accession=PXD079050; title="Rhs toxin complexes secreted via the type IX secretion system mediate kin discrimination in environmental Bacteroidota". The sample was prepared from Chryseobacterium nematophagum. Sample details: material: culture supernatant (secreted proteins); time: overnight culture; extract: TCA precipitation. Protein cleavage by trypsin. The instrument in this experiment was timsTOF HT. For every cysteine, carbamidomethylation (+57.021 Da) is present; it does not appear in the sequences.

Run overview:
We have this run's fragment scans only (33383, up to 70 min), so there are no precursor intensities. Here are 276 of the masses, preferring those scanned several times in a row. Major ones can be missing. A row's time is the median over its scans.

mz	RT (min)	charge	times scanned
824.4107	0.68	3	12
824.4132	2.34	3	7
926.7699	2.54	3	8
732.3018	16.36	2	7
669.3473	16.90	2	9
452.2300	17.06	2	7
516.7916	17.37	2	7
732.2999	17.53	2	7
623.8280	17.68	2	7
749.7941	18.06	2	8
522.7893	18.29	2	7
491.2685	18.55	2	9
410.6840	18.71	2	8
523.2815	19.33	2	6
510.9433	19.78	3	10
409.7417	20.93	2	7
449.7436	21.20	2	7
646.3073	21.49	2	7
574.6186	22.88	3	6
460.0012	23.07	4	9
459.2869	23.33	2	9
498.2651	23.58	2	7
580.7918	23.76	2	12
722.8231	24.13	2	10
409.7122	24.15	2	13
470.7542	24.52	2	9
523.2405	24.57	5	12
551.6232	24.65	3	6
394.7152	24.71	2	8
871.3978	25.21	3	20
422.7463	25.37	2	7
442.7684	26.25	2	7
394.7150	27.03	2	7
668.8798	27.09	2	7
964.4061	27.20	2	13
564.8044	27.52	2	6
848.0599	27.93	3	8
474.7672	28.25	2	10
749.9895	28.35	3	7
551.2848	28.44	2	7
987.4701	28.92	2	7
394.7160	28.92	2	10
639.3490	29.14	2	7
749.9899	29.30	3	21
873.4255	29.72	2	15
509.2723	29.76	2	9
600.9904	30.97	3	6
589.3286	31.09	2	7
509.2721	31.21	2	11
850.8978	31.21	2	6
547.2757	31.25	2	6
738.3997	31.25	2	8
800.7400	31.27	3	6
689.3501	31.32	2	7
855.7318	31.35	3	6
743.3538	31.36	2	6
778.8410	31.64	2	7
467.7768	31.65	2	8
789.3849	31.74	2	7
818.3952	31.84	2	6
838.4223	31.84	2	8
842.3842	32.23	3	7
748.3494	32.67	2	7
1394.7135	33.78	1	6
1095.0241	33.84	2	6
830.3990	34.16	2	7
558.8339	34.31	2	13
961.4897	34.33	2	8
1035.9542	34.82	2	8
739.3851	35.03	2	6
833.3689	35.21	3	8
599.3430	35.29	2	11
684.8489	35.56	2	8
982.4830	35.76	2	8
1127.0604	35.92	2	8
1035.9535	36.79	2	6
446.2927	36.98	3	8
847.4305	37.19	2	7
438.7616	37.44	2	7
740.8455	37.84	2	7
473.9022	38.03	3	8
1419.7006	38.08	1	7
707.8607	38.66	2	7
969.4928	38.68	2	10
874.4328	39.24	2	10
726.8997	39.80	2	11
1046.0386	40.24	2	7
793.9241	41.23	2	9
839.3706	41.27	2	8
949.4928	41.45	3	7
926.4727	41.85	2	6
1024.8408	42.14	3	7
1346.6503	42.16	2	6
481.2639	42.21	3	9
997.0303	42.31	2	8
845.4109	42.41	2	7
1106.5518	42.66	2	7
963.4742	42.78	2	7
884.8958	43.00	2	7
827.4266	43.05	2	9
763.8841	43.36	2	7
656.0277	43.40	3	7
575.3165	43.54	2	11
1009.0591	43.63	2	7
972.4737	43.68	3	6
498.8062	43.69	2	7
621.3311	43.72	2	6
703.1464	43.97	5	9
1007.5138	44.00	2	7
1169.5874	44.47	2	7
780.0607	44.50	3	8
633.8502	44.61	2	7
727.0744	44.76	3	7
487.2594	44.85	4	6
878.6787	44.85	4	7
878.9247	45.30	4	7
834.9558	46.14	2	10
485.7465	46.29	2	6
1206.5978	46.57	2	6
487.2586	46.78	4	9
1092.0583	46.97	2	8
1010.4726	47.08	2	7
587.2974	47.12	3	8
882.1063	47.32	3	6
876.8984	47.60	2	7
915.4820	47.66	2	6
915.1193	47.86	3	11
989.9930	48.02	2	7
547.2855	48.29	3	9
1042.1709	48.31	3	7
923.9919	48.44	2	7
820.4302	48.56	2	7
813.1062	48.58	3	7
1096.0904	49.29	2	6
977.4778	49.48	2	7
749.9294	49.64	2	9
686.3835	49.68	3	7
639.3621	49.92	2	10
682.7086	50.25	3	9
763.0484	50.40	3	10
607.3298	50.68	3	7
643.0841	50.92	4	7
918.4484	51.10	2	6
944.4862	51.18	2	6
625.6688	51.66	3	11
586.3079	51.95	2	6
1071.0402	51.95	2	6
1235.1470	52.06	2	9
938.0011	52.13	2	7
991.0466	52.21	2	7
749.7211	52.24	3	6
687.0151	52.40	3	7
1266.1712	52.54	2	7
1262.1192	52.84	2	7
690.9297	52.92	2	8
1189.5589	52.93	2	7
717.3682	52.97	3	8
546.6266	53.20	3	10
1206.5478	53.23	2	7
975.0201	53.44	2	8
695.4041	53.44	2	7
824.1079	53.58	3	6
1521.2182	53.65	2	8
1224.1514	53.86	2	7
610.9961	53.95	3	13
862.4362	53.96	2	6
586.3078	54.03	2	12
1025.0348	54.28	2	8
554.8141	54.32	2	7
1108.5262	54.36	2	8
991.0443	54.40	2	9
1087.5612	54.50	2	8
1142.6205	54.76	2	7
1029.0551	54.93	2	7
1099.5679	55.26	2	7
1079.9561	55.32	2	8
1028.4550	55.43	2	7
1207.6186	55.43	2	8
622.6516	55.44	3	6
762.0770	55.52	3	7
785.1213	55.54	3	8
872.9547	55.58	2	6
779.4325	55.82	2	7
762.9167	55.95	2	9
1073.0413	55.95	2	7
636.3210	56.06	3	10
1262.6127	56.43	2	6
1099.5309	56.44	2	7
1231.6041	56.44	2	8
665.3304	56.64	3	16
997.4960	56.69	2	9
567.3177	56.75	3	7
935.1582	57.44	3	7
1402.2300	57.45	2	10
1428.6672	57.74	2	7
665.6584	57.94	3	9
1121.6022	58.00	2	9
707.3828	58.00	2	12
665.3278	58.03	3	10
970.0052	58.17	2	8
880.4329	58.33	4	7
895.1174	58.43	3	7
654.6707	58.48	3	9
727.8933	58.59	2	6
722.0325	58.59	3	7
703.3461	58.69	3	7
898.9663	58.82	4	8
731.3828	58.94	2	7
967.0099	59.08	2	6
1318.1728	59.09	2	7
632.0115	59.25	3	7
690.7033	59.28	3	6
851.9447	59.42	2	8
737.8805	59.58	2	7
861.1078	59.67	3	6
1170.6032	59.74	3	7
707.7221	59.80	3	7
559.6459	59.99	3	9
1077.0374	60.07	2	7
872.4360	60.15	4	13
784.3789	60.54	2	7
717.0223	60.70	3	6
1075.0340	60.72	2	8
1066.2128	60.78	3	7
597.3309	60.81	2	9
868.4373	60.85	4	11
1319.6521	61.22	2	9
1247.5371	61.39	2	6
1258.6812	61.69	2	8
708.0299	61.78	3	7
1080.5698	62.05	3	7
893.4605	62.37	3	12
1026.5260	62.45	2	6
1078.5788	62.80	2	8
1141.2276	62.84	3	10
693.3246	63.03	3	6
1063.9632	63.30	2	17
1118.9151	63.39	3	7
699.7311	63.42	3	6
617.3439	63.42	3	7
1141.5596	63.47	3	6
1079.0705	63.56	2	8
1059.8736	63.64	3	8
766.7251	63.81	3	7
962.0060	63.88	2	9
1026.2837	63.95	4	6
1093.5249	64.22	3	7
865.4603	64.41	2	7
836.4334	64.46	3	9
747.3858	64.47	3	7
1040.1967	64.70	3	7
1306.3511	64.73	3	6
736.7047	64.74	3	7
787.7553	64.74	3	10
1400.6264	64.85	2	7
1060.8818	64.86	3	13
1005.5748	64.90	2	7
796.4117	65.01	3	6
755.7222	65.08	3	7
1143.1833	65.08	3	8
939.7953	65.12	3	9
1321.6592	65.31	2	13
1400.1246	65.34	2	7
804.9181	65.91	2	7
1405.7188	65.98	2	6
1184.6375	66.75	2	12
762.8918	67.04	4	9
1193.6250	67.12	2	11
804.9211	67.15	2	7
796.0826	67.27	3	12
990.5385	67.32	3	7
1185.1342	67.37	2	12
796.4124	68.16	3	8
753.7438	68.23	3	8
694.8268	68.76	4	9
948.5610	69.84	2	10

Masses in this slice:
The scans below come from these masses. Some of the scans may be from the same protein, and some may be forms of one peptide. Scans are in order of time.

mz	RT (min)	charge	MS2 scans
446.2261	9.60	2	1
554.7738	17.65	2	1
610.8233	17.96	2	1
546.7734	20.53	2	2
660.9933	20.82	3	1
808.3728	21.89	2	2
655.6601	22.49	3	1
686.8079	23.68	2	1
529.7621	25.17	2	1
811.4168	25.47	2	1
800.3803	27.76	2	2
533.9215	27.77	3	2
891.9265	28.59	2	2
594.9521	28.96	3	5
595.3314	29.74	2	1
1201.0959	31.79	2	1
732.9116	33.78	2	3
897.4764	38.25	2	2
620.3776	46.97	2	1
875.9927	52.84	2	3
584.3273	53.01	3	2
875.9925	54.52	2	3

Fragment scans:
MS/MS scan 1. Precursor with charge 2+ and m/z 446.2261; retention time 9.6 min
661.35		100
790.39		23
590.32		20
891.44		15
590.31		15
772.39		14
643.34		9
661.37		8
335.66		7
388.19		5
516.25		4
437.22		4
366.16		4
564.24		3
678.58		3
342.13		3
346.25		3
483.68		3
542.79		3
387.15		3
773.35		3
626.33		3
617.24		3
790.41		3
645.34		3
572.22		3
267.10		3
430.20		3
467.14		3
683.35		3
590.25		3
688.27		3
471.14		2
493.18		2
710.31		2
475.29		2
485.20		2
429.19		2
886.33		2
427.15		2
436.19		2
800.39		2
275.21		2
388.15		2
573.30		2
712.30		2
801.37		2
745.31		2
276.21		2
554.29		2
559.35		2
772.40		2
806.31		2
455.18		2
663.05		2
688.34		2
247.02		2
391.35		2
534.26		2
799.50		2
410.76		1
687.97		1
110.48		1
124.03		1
Sequence: TEADEAKK
Probability: 99%
Source protein: Tetratricopeptide repeat protein (D1632_17585, A0A3M7L824)
Explained peaks: y2 (275.21); y3 (346.25); ADEA internal (387.15); precursor-H2O++ (437.22); y4 (475.29); y5-NH3 (573.30); y5 (590.31); b6 (617.24); y6-H2O (643.34); y6 (661.35); y7-H2O (772.39); y7 (790.39); precursor (891.44)

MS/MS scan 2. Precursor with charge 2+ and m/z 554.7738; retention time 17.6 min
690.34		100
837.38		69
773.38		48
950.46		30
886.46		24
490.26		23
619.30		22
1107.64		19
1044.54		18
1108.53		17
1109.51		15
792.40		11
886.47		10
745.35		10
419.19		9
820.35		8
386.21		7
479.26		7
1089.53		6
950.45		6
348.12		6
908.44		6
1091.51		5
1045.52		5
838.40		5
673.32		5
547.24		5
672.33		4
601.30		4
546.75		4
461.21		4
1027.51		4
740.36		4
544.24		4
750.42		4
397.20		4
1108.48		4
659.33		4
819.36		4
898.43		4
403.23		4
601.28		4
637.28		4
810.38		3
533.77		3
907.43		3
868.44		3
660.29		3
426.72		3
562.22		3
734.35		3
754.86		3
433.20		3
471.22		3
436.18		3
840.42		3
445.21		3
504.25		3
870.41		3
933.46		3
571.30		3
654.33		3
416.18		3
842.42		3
Sequence: SALM[+15.9949]AESQQK
Probability: 99%
Source protein: Tetratricopeptide repeat protein (D1632_17585, A0A3M7L824)
Explained peaks: M[+15.9949]AE internal (348.12); y3-NH3 (386.21); y3 (403.23); AESQ internal (416.18); b4 (419.19); LM[+15.9949]AE internal (461.21); y4 (490.26); y5-H2O (601.30); y5 (619.30); y6-H2O (672.33); y6-NH3 (673.32); y6 (690.34); y7-CH4SO (773.38); y7-H2O (819.36); y7-NH3 (820.35); y7 (837.38); y8-CH4SO (886.46); b9-CH4SO (898.43); y8 (950.46); precursor (1108.53)

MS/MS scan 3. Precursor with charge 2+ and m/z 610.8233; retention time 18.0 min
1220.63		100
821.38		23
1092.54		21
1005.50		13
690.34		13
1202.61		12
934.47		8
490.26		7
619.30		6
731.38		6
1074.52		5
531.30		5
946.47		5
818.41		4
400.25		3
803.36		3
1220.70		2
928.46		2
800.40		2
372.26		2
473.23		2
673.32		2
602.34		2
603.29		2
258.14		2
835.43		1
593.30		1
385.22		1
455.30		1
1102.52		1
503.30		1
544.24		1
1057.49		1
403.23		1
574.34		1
Against scan 2, the neutral mass is about 112.10 Da heavier. Shared peaks include that scan's y3, y4, y5 and y6. Moved by the same mass: scan 2's b4 to 531.30 (b5 here).
Sequence: KSALMAESQQK
Probability: 99%
Source protein: Tetratricopeptide repeat protein (D1632_17585, A0A3M7L824)
Explained peaks: y2-NH3 (258.14); a4 (372.26); y3-H2O (385.22); b4 (400.25); y3 (403.23); y4-NH3 (473.23); y4 (490.26); a5 (503.30); b5 (531.30); a6 (574.34); b6 (602.34); y5 (619.30); y6-NH3 (673.32); y6 (690.34); b7 (731.38); b8-H2O (800.40); b8 (818.41); y7 (821.38); b9-H2O (928.46); y8 (934.47); b9 (946.47); y9 (1005.50); b10-NH3 (1057.49); b10 (1074.52); y10 (1092.54); precursor (1220.63)

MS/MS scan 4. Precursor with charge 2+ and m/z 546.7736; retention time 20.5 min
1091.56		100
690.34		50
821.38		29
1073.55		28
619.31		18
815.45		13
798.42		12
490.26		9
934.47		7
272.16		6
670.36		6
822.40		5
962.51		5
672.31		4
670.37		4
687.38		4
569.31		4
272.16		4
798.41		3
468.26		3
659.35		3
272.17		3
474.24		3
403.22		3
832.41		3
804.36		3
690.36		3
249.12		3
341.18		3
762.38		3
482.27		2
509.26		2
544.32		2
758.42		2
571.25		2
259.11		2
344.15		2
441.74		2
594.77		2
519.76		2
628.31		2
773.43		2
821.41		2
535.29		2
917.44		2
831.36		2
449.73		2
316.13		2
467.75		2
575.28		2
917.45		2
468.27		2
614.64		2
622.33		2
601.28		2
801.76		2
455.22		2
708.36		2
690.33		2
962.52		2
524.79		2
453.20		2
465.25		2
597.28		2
Relative to scan 2, this peptide measures about 16.00 Da lighter. The peaks in common include that scan's y4, y5 and y6. Moved by the same mass: that scan's y7 to 821.38, y8 to 934.47.
Sequence: SALMAESQQK
Probability: 99%
Source protein: Tetratricopeptide repeat protein (D1632_17585, A0A3M7L824)
Explained peaks: b3 (272.16); b5 (474.24); y4 (490.26); y5 (619.31); y6 (690.34); y7-NH3 (804.36); y7 (821.38); y8-NH3 (917.44); y8 (934.47)

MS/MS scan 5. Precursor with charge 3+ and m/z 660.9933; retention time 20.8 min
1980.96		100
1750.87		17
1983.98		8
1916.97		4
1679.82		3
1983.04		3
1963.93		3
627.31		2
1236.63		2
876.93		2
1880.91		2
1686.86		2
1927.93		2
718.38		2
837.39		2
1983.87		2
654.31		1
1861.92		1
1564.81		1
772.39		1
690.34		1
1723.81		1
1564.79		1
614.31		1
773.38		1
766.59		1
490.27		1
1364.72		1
Compared with scan 2, the neutral mass is about 872.43 Da heavier. Shared peaks include scan 2's y4, y6 and y7.
Sequence: TEADEAKKSALM[+15.9949]AESQQK
Probability: 99%
Source protein: Tetratricopeptide repeat protein (D1632_17585, A0A3M7L824)
Explained peaks: y4 (490.27); y17+++ (627.31); y6 (690.34); y13++ (718.38); y7-CH4SO (773.38); y7 (837.39); y11 (1236.63); y12 (1364.72); y14 (1564.79); y15 (1679.82); y16 (1750.87); y17-H2O (1861.92); precursor (1980.96)

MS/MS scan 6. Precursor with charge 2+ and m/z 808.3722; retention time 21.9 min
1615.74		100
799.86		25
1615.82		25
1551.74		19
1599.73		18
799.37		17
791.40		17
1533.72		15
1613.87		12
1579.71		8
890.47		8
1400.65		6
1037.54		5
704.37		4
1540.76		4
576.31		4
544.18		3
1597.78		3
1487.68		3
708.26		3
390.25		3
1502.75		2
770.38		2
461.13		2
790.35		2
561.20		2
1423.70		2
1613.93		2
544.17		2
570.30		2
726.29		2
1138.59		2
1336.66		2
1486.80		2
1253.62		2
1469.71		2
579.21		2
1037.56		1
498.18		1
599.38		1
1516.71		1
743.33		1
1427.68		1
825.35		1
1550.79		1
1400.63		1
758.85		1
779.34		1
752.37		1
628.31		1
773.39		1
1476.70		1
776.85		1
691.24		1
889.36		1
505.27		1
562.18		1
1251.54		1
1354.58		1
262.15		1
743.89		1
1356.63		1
Sequence: QSM[+15.9949]DTFVSQADKSR
Probability: 99%
Source protein: Tetratricopeptide repeat protein (D1632_17585, A0A3M7L824)
Explained peaks: y2 (262.15); y3 (390.25); b4-NH3 (461.13); y4 (505.27); b5-H2O (561.20); b5-NH3 (562.18); y5 (576.31); b5 (579.21); y6 (704.37); b6-H2O (708.26); b6 (726.29); y7-H2O (773.39); y7 (791.40); precursor-H2O++ (799.37); precursor-NH3++ (799.86); b7 (825.35); y8 (890.47); y9 (1037.54); y10 (1138.59); y11 (1253.62); y12-CH4SO (1336.66); b12 (1354.58); y12 (1400.65); y13 (1487.68); precursor (1615.74)

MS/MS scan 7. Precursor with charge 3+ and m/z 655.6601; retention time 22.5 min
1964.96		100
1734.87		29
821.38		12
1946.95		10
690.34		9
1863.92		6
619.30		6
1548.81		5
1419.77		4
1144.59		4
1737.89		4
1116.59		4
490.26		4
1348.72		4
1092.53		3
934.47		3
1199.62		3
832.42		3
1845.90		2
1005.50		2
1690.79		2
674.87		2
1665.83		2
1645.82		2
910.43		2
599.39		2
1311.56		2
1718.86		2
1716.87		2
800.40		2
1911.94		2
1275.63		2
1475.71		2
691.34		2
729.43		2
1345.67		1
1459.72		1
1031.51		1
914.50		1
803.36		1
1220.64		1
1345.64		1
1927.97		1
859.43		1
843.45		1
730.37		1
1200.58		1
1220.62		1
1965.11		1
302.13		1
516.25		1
Relative to scan 5, this peptide measures about 16.00 Da lighter. Recurring here: that scan's y4 and y6. Shifted by that mass: that scan's y7 to 821.38, y11 to 1220.62, y12 to 1348.72, y14 to 1548.81, y16 to 1734.87.
Sequence: TEADEAKKSALMAESQQK
Probability: 99%
Source protein: Tetratricopeptide repeat protein (D1632_17585, A0A3M7L824)
Explained peaks: b3 (302.13); y4 (490.26); b10++ (516.25); y5 (619.30); y12++ (674.87); y6 (690.34); y7 (821.38); y15++ (832.42); y16-NH3++ (859.43); y8 (934.47); y9 (1005.50); b10 (1031.51); y10 (1092.53); a11 (1116.59); b11 (1144.59); y11 (1220.62); b12 (1275.63); y12 (1348.72); y13 (1419.77); b14 (1475.71); y14 (1548.81); y15-H2O (1645.82); b16 (1690.79); y16-H2O (1716.87); y16 (1734.87); y17-H2O (1845.90); y17 (1863.92); precursor (1964.96)

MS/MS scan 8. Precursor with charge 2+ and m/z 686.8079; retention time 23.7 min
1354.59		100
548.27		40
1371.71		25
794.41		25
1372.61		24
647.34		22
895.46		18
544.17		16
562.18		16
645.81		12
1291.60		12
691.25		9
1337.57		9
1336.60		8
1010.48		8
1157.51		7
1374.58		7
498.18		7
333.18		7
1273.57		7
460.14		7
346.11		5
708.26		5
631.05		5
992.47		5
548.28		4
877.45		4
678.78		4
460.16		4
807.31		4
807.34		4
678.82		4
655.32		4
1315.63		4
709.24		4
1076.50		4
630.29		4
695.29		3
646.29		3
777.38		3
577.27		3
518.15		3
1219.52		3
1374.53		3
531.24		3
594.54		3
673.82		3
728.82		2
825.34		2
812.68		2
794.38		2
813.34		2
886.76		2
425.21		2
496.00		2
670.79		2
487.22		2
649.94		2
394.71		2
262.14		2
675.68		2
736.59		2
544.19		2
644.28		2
Relative to scan 6, this peptide measures about 243.13 Da lighter. Recurring here: scan 6's b7. Shifted by that mass: that scan's y5 to 333.18 (y3 here), y7 to 548.27 (y5 here), y8 to 647.34 (y6 here), y9 to 794.41 (y7 here), y10 to 895.46 (y8 here).
Sequence: QSM[+15.9949]DTFVSQADK
Probability: 99%
Source protein: Tetratricopeptide repeat protein (D1632_17585, A0A3M7L824)
Explained peaks: y3 (333.18); b3-NH3 (346.11); y5-NH3 (531.24); y5 (548.27); b5-NH3 (562.18); y6 (647.34); b6-H2O (708.26); b6-NH3 (709.24); y7-NH3 (777.38); y7 (794.41); b7 (825.34); y8-H2O (877.45); y8 (895.46); y9-H2O (992.47); y9 (1010.48); y10 (1157.51); precursor (1372.61)

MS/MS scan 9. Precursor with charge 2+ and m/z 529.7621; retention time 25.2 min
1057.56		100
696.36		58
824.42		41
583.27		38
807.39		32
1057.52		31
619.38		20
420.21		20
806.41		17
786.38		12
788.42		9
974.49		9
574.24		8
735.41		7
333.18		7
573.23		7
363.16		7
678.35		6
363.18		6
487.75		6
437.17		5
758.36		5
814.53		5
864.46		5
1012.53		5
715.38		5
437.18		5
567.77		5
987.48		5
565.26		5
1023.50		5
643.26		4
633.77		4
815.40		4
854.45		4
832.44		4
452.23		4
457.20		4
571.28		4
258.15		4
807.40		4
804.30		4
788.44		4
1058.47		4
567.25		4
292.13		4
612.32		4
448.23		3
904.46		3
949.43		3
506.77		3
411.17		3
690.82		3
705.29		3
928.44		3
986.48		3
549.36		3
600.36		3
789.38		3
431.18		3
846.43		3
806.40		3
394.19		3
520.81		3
Sequence: AYQLYSEGK
Probability: 99%
Source protein: Tetratricopeptide repeat protein (D1632_17585, A0A3M7L824)
Explained peaks: y3 (333.18); b3 (363.16); y4 (420.21); YSEG internal (437.17); y5-H2O (565.26); y5 (583.27); y6-H2O (678.35); y6 (696.36); y7-H2O (806.41); y7-NH3 (807.39); y7 (824.42); y8 (987.48)

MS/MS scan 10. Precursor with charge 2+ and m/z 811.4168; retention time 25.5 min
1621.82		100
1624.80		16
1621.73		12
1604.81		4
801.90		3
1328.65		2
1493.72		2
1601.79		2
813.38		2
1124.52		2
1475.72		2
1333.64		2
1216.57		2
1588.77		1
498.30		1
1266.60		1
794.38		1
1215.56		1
Sequence: KQVAANSQDSDALFK
Probability: 90%
Source protein: Tetratricopeptide repeat protein (D1632_17585, A0A3M7L824)
Explained peaks: b5 (498.30); y10 (1124.52); b12 (1215.56); b12 isotope (1216.57); y12 (1266.60); b13 (1328.65); b14 (1475.72); y14 (1493.72); precursor (1621.82)

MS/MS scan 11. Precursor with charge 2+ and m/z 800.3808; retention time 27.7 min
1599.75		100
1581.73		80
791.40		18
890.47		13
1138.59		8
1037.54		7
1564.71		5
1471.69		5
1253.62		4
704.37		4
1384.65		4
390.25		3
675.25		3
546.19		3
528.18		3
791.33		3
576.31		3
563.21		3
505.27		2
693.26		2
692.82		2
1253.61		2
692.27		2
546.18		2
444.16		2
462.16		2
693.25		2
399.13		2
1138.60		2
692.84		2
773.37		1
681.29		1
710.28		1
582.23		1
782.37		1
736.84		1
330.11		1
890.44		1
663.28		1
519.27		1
Against scan 6, this peptide measures about 15.98 Da lighter. The peaks in common include that scan's y4, y5, y6, y7, y8, y9, y10 and y11. Moved by the same mass: scan 6's y12 to 1384.65, y13 to 1471.69.
Sequence: QSMDTFVSQADKSR
Probability: 99%
Source protein: Tetratricopeptide repeat protein (D1632_17585, A0A3M7L824)
Explained peaks: b3-NH3 (330.11); y3 (390.25); b4-H2O (444.16); b4 (462.16); y4 (505.27); y9++ (519.27); b5-NH3 (546.19); b5 (563.21); y5 (576.31); b6-H2O (692.27); b6-NH3 (693.25); y6 (704.37); b6 (710.28); y7 (791.40); y8 (890.47); y9 (1037.54); y10 (1138.59); y11 (1253.61); y12 (1384.65); y13 (1471.69); precursor (1599.75)

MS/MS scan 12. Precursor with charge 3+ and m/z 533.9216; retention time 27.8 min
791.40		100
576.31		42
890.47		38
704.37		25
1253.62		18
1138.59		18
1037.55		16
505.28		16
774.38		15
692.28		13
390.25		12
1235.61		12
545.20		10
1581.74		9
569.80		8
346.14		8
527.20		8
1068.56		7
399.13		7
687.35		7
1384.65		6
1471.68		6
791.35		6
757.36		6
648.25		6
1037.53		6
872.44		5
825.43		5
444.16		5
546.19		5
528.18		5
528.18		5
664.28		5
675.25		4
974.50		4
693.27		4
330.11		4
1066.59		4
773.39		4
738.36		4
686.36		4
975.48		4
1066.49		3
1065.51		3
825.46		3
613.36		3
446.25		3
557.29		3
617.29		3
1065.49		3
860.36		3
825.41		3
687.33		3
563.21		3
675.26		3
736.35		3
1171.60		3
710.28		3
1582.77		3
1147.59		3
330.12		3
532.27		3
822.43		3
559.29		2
Same neutral mass as scan 11, in a different charge state and at about the same time. Shared peaks include scan 11's y6, y7, y8, y9, y10, y11, y12 and y13.
Sequence: QSMDTFVSQADKSR
Probability: 99%
Source protein: Tetratricopeptide repeat protein (D1632_17585, A0A3M7L824)
Explained peaks: b3-NH3 (330.11); y3 (390.25); b4-H2O (444.16); y4 (505.28); b5-H2O (545.20); b5-NH3 (546.19); y5-NH3 (559.29); b5 (563.21); y10++ (569.80); y5 (576.31); y6-H2O (686.36); y6-NH3 (687.35); b6-H2O (692.28); b6-NH3 (693.27); y6 (704.37); b6 (710.28); y13++ (736.35); y7-H2O (773.39); y7-NH3 (774.38); b7-H2O (791.35); y7 (791.40); y8 (890.47); y9 (1037.55); y10 (1138.59); y11-H2O (1235.61); y11 (1253.62); y12 (1384.65); y13 (1471.68)

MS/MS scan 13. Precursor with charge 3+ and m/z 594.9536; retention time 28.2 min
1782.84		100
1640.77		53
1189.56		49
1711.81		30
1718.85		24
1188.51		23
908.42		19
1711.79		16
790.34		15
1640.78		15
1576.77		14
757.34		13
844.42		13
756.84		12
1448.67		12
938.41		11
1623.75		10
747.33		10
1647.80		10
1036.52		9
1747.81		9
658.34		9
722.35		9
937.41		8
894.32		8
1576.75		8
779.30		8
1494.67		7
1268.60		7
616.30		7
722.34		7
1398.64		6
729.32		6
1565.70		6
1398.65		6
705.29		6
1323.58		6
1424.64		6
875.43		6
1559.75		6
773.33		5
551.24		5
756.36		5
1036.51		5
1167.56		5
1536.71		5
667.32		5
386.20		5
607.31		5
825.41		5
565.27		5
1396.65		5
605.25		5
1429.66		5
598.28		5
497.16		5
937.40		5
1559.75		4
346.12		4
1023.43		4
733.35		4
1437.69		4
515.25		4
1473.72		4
Sequence: AAKDETMKWDM[+15.9949]ELAK
Probability: 99%
Source protein: Tetratricopeptide repeat protein (D1632_17585, A0A3M7L824)
Explained peaks: DET internal (346.12); b4 (386.20); b5 (515.25); b6-H2O (598.28); y5 (607.31); b6 (616.30); y6-CH4SO (658.34); y6 (722.34); b7-H2O (729.32); b7 (747.33); y12++ (756.84); y12++ isotope (757.34); y7-CH4SO (844.42); b8 (875.43); y7 (908.42); y8 (1036.51); y9 (1167.56); y10 (1268.60); b11 (1323.58); y12-CH4SO (1448.67); y12-H2O (1494.67); b13 (1565.70); y13-CH4SO (1576.77); y13-NH3 (1623.75); y13 (1640.77); y14-CH4SO (1647.80); y14 (1711.81); precursor (1782.84)

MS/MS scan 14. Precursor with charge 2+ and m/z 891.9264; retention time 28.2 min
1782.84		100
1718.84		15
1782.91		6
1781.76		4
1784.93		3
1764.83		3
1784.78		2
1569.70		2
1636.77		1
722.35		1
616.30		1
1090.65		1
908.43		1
Same neutral mass as scan 13, at another charge and at about the same time. Shared peaks include that scan's b6, y6 and y7.
Sequence: AAKDETMKWDM[+15.9949]ELAK
Probability: 90%
Source protein: Tetratricopeptide repeat protein (D1632_17585, A0A3M7L824)
Explained peaks: b6 (616.30); y6 (722.35); y7 (908.43); b14 (1636.77); precursor (1782.84)

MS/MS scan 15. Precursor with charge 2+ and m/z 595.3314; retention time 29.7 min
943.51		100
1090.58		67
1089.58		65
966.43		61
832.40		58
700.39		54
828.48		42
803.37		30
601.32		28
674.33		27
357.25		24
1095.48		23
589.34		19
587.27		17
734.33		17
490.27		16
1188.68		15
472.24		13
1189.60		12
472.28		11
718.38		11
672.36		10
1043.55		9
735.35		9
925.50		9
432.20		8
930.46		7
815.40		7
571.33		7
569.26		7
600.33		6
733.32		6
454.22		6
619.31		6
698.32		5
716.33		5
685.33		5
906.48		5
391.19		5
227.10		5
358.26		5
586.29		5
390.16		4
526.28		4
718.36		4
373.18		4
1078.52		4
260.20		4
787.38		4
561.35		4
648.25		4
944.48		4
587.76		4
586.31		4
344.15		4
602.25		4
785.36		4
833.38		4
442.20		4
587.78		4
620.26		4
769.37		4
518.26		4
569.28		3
Sequence: VFDKVEDPIK
Probability: 99%
Source protein: Tetratricopeptide repeat protein (D1632_17585, A0A3M7L824)
Explained peaks: y2 (260.20); VED internal (344.15); y3 (357.25); DKVE internal (472.24); y4 (472.28); b4 (490.27); b5-H2O (571.33); precursor-H2O++ (586.31); b5 (589.34); y5 (601.32); y6 (700.39); b6 (718.38); b7-H2O (815.40); y7 (828.48); y8-H2O (925.50); b8 (930.46); y8 (943.51); b9 (1043.55); y9 (1090.58)

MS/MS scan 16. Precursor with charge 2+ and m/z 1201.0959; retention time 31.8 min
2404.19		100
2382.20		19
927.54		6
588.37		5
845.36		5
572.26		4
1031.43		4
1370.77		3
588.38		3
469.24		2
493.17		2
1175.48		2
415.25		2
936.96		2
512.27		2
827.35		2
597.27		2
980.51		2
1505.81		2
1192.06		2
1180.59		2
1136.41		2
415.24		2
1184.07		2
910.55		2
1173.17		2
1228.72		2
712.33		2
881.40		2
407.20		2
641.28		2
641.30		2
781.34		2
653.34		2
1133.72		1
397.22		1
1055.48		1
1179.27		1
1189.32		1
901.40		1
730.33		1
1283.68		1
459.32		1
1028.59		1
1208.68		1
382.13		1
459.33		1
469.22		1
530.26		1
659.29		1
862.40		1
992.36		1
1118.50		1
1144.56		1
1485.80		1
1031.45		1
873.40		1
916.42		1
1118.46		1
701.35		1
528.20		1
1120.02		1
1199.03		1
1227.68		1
Sequence: ISGGGASQ[+0.9840]ADADSGPTTPEIEALKK
Probability: 95%
Source protein: Tetratricopeptide repeat protein (D1632_17585, A0A3M7L824)
Explained peaks: y4 (459.33); b7 (530.26); y5 (588.37); b8-H2O (641.28); b8 (659.29); b9-H2O (712.33); b9 (730.33); b10-H2O (827.35); b10 (845.36); y8 (927.54); y9 (1028.59); b12 (1031.43); b13 (1118.46); y24++ (1144.56); b14 (1175.48); y11-H2O (1208.68); y13 (1370.77); y14 (1485.80)

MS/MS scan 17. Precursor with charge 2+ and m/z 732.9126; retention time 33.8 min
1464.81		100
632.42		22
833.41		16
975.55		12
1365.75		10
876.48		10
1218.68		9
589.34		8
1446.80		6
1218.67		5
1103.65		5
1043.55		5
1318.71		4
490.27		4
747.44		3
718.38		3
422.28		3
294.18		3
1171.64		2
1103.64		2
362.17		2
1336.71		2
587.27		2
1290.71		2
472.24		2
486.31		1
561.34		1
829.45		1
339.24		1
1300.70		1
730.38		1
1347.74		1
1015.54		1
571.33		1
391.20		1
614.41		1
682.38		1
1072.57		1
Relative to scan 15, the neutral mass is about 275.16 Da heavier. The peaks in common include scan 15's b4, b5, b6 and b9. Moved by the same mass: that scan's y3 to 632.42 (y5 here), y4 to 747.44 (y6 here), y5 to 876.48 (y7 here), y6 to 975.55 (y8 here), y7 to 1103.64 (y9 here).
Sequence: VFDKVEDPIKFK
Probability: 99%
Source protein: Tetratricopeptide repeat protein (D1632_17585, A0A3M7L824)
Explained peaks: y2 (294.18); PIK internal (339.24); b3 (362.17); FDK internal (391.20); y3 (422.28); DKVE internal (472.24); PIKF internal (486.31); b4 (490.27); a5 (561.34); b5-H2O (571.33); b5 (589.34); y5 (632.42); b6 (718.38); y6 (747.44); b7 (833.41); y7 (876.48); y8 (975.55); a9 (1015.54); b9 (1043.55); y9 (1103.64); b10 (1171.64); y10 (1218.67); a11 (1290.71); b11-H2O (1300.70); b11 (1318.71); y11-H2O (1347.74); y11 (1365.75); precursor (1464.81)

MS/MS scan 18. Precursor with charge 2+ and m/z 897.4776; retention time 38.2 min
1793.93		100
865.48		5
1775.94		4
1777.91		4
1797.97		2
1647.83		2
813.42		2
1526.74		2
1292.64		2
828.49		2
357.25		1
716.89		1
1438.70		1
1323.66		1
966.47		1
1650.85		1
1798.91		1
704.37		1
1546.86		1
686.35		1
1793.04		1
Compared with scan 15, the neutral mass is about 604.29 Da heavier. Shared peaks include that scan's y3 and y7. Shifted by that mass: that scan's b9 to 1647.83 (b14 here).
Sequence: M[+15.9949]TLDKVFDKVEDPIK
Probability: 90%
Source protein: Tetratricopeptide repeat protein (D1632_17585, A0A3M7L824)
Explained peaks: y3 (357.25); b6-H2O (686.35); b6 (704.37); y12++ (716.89); y7 (828.49); precursor-CH4SO++ (865.48); b8 (966.47); b14 (1647.83); precursor (1793.93)

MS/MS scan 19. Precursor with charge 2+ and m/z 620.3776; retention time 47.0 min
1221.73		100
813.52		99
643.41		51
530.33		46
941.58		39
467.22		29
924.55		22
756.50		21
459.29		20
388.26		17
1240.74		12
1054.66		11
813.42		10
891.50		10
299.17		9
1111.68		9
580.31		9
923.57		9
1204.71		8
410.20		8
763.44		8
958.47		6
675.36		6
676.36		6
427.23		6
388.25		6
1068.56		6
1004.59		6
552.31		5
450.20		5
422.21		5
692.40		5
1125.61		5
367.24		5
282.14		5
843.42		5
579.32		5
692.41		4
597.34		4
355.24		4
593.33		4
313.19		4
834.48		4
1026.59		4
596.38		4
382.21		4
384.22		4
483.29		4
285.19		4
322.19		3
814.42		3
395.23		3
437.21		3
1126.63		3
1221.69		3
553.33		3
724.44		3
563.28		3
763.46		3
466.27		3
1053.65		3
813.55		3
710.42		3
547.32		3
Sequence: QGLQGLIAAGLAK
Probability: 99%
Source protein: Tetratricopeptide repeat protein (D1632_17585, A0A3M7L824)
Explained peaks: b3-NH3 (282.14); b3 (299.17); IAAG internal (313.19); y4 (388.26); b4-NH3 (410.20); b4 (427.23); y5 (459.29); b5-NH3 (467.22); y6 (530.33); b6-H2O (579.32); b6-NH3 (580.31); b6 (597.34); y7 (643.41); b7-H2O (692.41); b7 (710.42); y8 (756.50); b8-H2O (763.44); y9 (813.52); b9-H2O (834.48); b10-H2O (891.50); y10-NH3 (924.55); y10 (941.58); b11-H2O (1004.59); y11 (1054.66); y12 (1111.68)

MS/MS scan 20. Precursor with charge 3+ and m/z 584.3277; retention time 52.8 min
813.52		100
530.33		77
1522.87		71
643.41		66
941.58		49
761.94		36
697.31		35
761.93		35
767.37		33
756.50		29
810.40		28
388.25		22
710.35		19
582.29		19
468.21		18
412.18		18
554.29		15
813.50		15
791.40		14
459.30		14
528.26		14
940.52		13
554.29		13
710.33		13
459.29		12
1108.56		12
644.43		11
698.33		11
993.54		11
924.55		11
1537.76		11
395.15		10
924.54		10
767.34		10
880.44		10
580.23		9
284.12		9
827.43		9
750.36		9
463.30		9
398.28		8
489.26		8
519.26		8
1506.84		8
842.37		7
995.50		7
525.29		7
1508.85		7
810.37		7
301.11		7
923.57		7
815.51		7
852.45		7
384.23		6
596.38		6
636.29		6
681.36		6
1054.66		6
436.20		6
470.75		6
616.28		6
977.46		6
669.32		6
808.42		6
Compared with scan 19, this peptide measures about 511.22 Da heavier. Recurring here: that scan's y4, y5, y6, y7, y8, y9, y10 and y11. Shifted by that mass: scan 19's b3 to 810.40 (b8 here), b6 to 1108.56 (b11 here).
Sequence: VQ[+0.9840]PADQGLQGLIAAGLAK
Probability: 90%
Competing matches: VQPADQ[+0.9840]GLQGLIAAGLAK 5%
Source protein: Tetratricopeptide repeat protein (D1632_17585, A0A3M7L824)
Explained peaks (best match): PAD internal (284.12); DQG internal (301.11); y4 (388.25); PADQ internal (412.18); y5 (459.30); y6 (530.33); PADQGL internal (582.29); y7 (643.41); a7 (669.32); b7 (697.31); y8 (756.50); y16++ (761.93); b8 (810.40); y9 (813.52); y10-NH3 (924.55); y10 (941.58); b10-H2O (977.46); y11 (1054.66); b11 (1108.56); y16 (1522.87)

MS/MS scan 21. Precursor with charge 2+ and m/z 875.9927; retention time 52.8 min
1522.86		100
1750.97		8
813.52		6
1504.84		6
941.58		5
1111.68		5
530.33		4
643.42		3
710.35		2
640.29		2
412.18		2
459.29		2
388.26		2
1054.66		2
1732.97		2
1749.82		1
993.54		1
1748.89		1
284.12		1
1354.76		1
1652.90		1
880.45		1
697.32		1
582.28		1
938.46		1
The same neutral mass as scan 20, at another charge and at about the same time. Recurring here: that scan's y4, y5, y6, y7, y9, y10, y11 and y16.
Sequence: VQ[+0.9840]PADQGLQGLIAAGLAK
Probability: 95%
Source protein: Tetratricopeptide repeat protein (D1632_17585, A0A3M7L824)
Explained peaks: PAD internal (284.12); y4 (388.26); PADQ internal (412.18); y5 (459.29); y6 (530.33); b6 (640.29); y7 (643.42); b7 (697.32); y9 (813.52); b9 (938.46); y10 (941.58); y11 (1054.66); y12 (1111.68); y14 (1354.76); y16-H2O (1504.84); y16 (1522.86); precursor (1750.97)

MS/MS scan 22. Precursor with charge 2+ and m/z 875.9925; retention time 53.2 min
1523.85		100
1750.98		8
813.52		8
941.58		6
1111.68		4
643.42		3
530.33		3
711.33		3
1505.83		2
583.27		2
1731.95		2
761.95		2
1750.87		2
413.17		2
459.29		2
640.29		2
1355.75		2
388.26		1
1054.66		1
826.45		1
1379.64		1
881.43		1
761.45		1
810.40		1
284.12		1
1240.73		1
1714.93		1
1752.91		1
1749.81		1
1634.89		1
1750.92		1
Same precursor as scan 21 and at about the same time. A modification may sit on another residue here, which would move the fragments between the two sites. Shared peaks include scan 21's y4, y5, y6, y7, y9, y10, y11 and y12.
Sequence: VQPADQ[+0.9840]GLQGLIAAGLAK
Probability: 99%
Source protein: Tetratricopeptide repeat protein (D1632_17585, A0A3M7L824)
Explained peaks: y4 (388.26); PADQ[+0.9840] internal (413.17); y5 (459.29); y6 (530.33); PADQ[+0.9840]GL internal (583.27); b6 (640.29); y7 (643.42); b8 (810.40); y9 (813.52); y17++ (826.45); y10 (941.58); y11 (1054.66); y12 (1111.68); y13 (1240.73); y14 (1355.75); y16-H2O (1505.83); y16 (1523.85); y17-NH3 (1634.89); precursor (1750.98)

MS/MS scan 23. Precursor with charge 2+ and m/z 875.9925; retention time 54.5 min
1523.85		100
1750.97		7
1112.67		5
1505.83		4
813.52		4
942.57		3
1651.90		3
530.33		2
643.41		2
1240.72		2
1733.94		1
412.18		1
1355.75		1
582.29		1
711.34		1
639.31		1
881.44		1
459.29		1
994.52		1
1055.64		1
Same precursor as scan 22. A modification may sit on another residue here, which would move the fragments between the two sites. Shared peaks include that scan's y5, y6, y7, y9, y13, y14 and y16.
Sequence: VQPADQGLQ[+0.9840]GLIAAGLAK
Probability: 99%
Source protein: Tetratricopeptide repeat protein (D1632_17585, A0A3M7L824)
Explained peaks: QPAD internal (412.18); y5 (459.29); y6 (530.33); PADQGL internal (582.29); b6 (639.31); y7 (643.41); y9 (813.52); y10 (942.57); y11 (1055.64); y12 (1112.67); y13 (1240.72); y14 (1355.75); y16-H2O (1505.83); y16 (1523.85); y17 (1651.90); precursor (1750.97)

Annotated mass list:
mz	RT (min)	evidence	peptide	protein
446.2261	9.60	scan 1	TEADEAKK	Tetratricopeptide repeat protein (A0A3M7L824)
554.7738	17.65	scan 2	SALM[+15.9949]AESQQK	Tetratricopeptide repeat protein (A0A3M7L824)
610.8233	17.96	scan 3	KSALMAESQQK	Tetratricopeptide repeat protein (A0A3M7L824)
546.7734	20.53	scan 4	SALMAESQQK	Tetratricopeptide repeat protein (A0A3M7L824)
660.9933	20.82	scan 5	TEADEAKKSALM[+15.9949]AESQQK	Tetratricopeptide repeat protein (A0A3M7L824)
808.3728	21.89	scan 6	QSM[+15.9949]DTFVSQADKSR	Tetratricopeptide repeat protein (A0A3M7L824)
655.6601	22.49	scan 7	TEADEAKKSALMAESQQK	Tetratricopeptide repeat protein (A0A3M7L824)
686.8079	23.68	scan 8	QSM[+15.9949]DTFVSQADK	Tetratricopeptide repeat protein (A0A3M7L824)
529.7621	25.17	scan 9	AYQLYSEGK	Tetratricopeptide repeat protein (A0A3M7L824)
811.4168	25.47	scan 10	KQVAANSQDSDALFK	Tetratricopeptide repeat protein (A0A3M7L824)
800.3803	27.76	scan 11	QSMDTFVSQADKSR	Tetratricopeptide repeat protein (A0A3M7L824)
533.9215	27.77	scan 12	QSMDTFVSQADKSR	Tetratricopeptide repeat protein (A0A3M7L824)
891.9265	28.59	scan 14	AAKDETMKWDM[+15.9949]ELAK	Tetratricopeptide repeat protein (A0A3M7L824)
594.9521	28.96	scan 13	AAKDETMKWDM[+15.9949]ELAK	Tetratricopeptide repeat protein (A0A3M7L824)
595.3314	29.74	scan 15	VFDKVEDPIK	Tetratricopeptide repeat protein (A0A3M7L824)
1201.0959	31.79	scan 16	ISGGGASQ[+0.9840]ADADSGPTTPEIEALKK	Tetratricopeptide repeat protein (A0A3M7L824)
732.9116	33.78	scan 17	VFDKVEDPIKFK	Tetratricopeptide repeat protein (A0A3M7L824)
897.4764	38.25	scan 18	M[+15.9949]TLDKVFDKVEDPIK	Tetratricopeptide repeat protein (A0A3M7L824)
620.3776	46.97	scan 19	QGLQGLIAAGLAK	Tetratricopeptide repeat protein (A0A3M7L824)
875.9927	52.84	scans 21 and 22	VQPADQ[+0.9840]GLQGLIAAGLAK	Tetratricopeptide repeat protein (A0A3M7L824)
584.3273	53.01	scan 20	VQ[+0.9840]PADQGLQGLIAAGLAK (site uncertain)	Tetratricopeptide repeat protein (A0A3M7L824)
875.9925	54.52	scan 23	VQPADQGLQ[+0.9840]GLIAAGLAK	Tetratricopeptide repeat protein (A0A3M7L824)

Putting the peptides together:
- Scans 1, 2, 3, 4, 5, 6, 7, 8, 9, 10, 11, 12, 13, 14, 15, 16, 17, 18, 19, 20, 21, 22 and 23: 15 peptides of Tetratricopeptide repeat protein (D1632_17585, A0A3M7L824). These scans cover residues 292-308, 311-319, 325-374 and 380-433 of its 549 residues.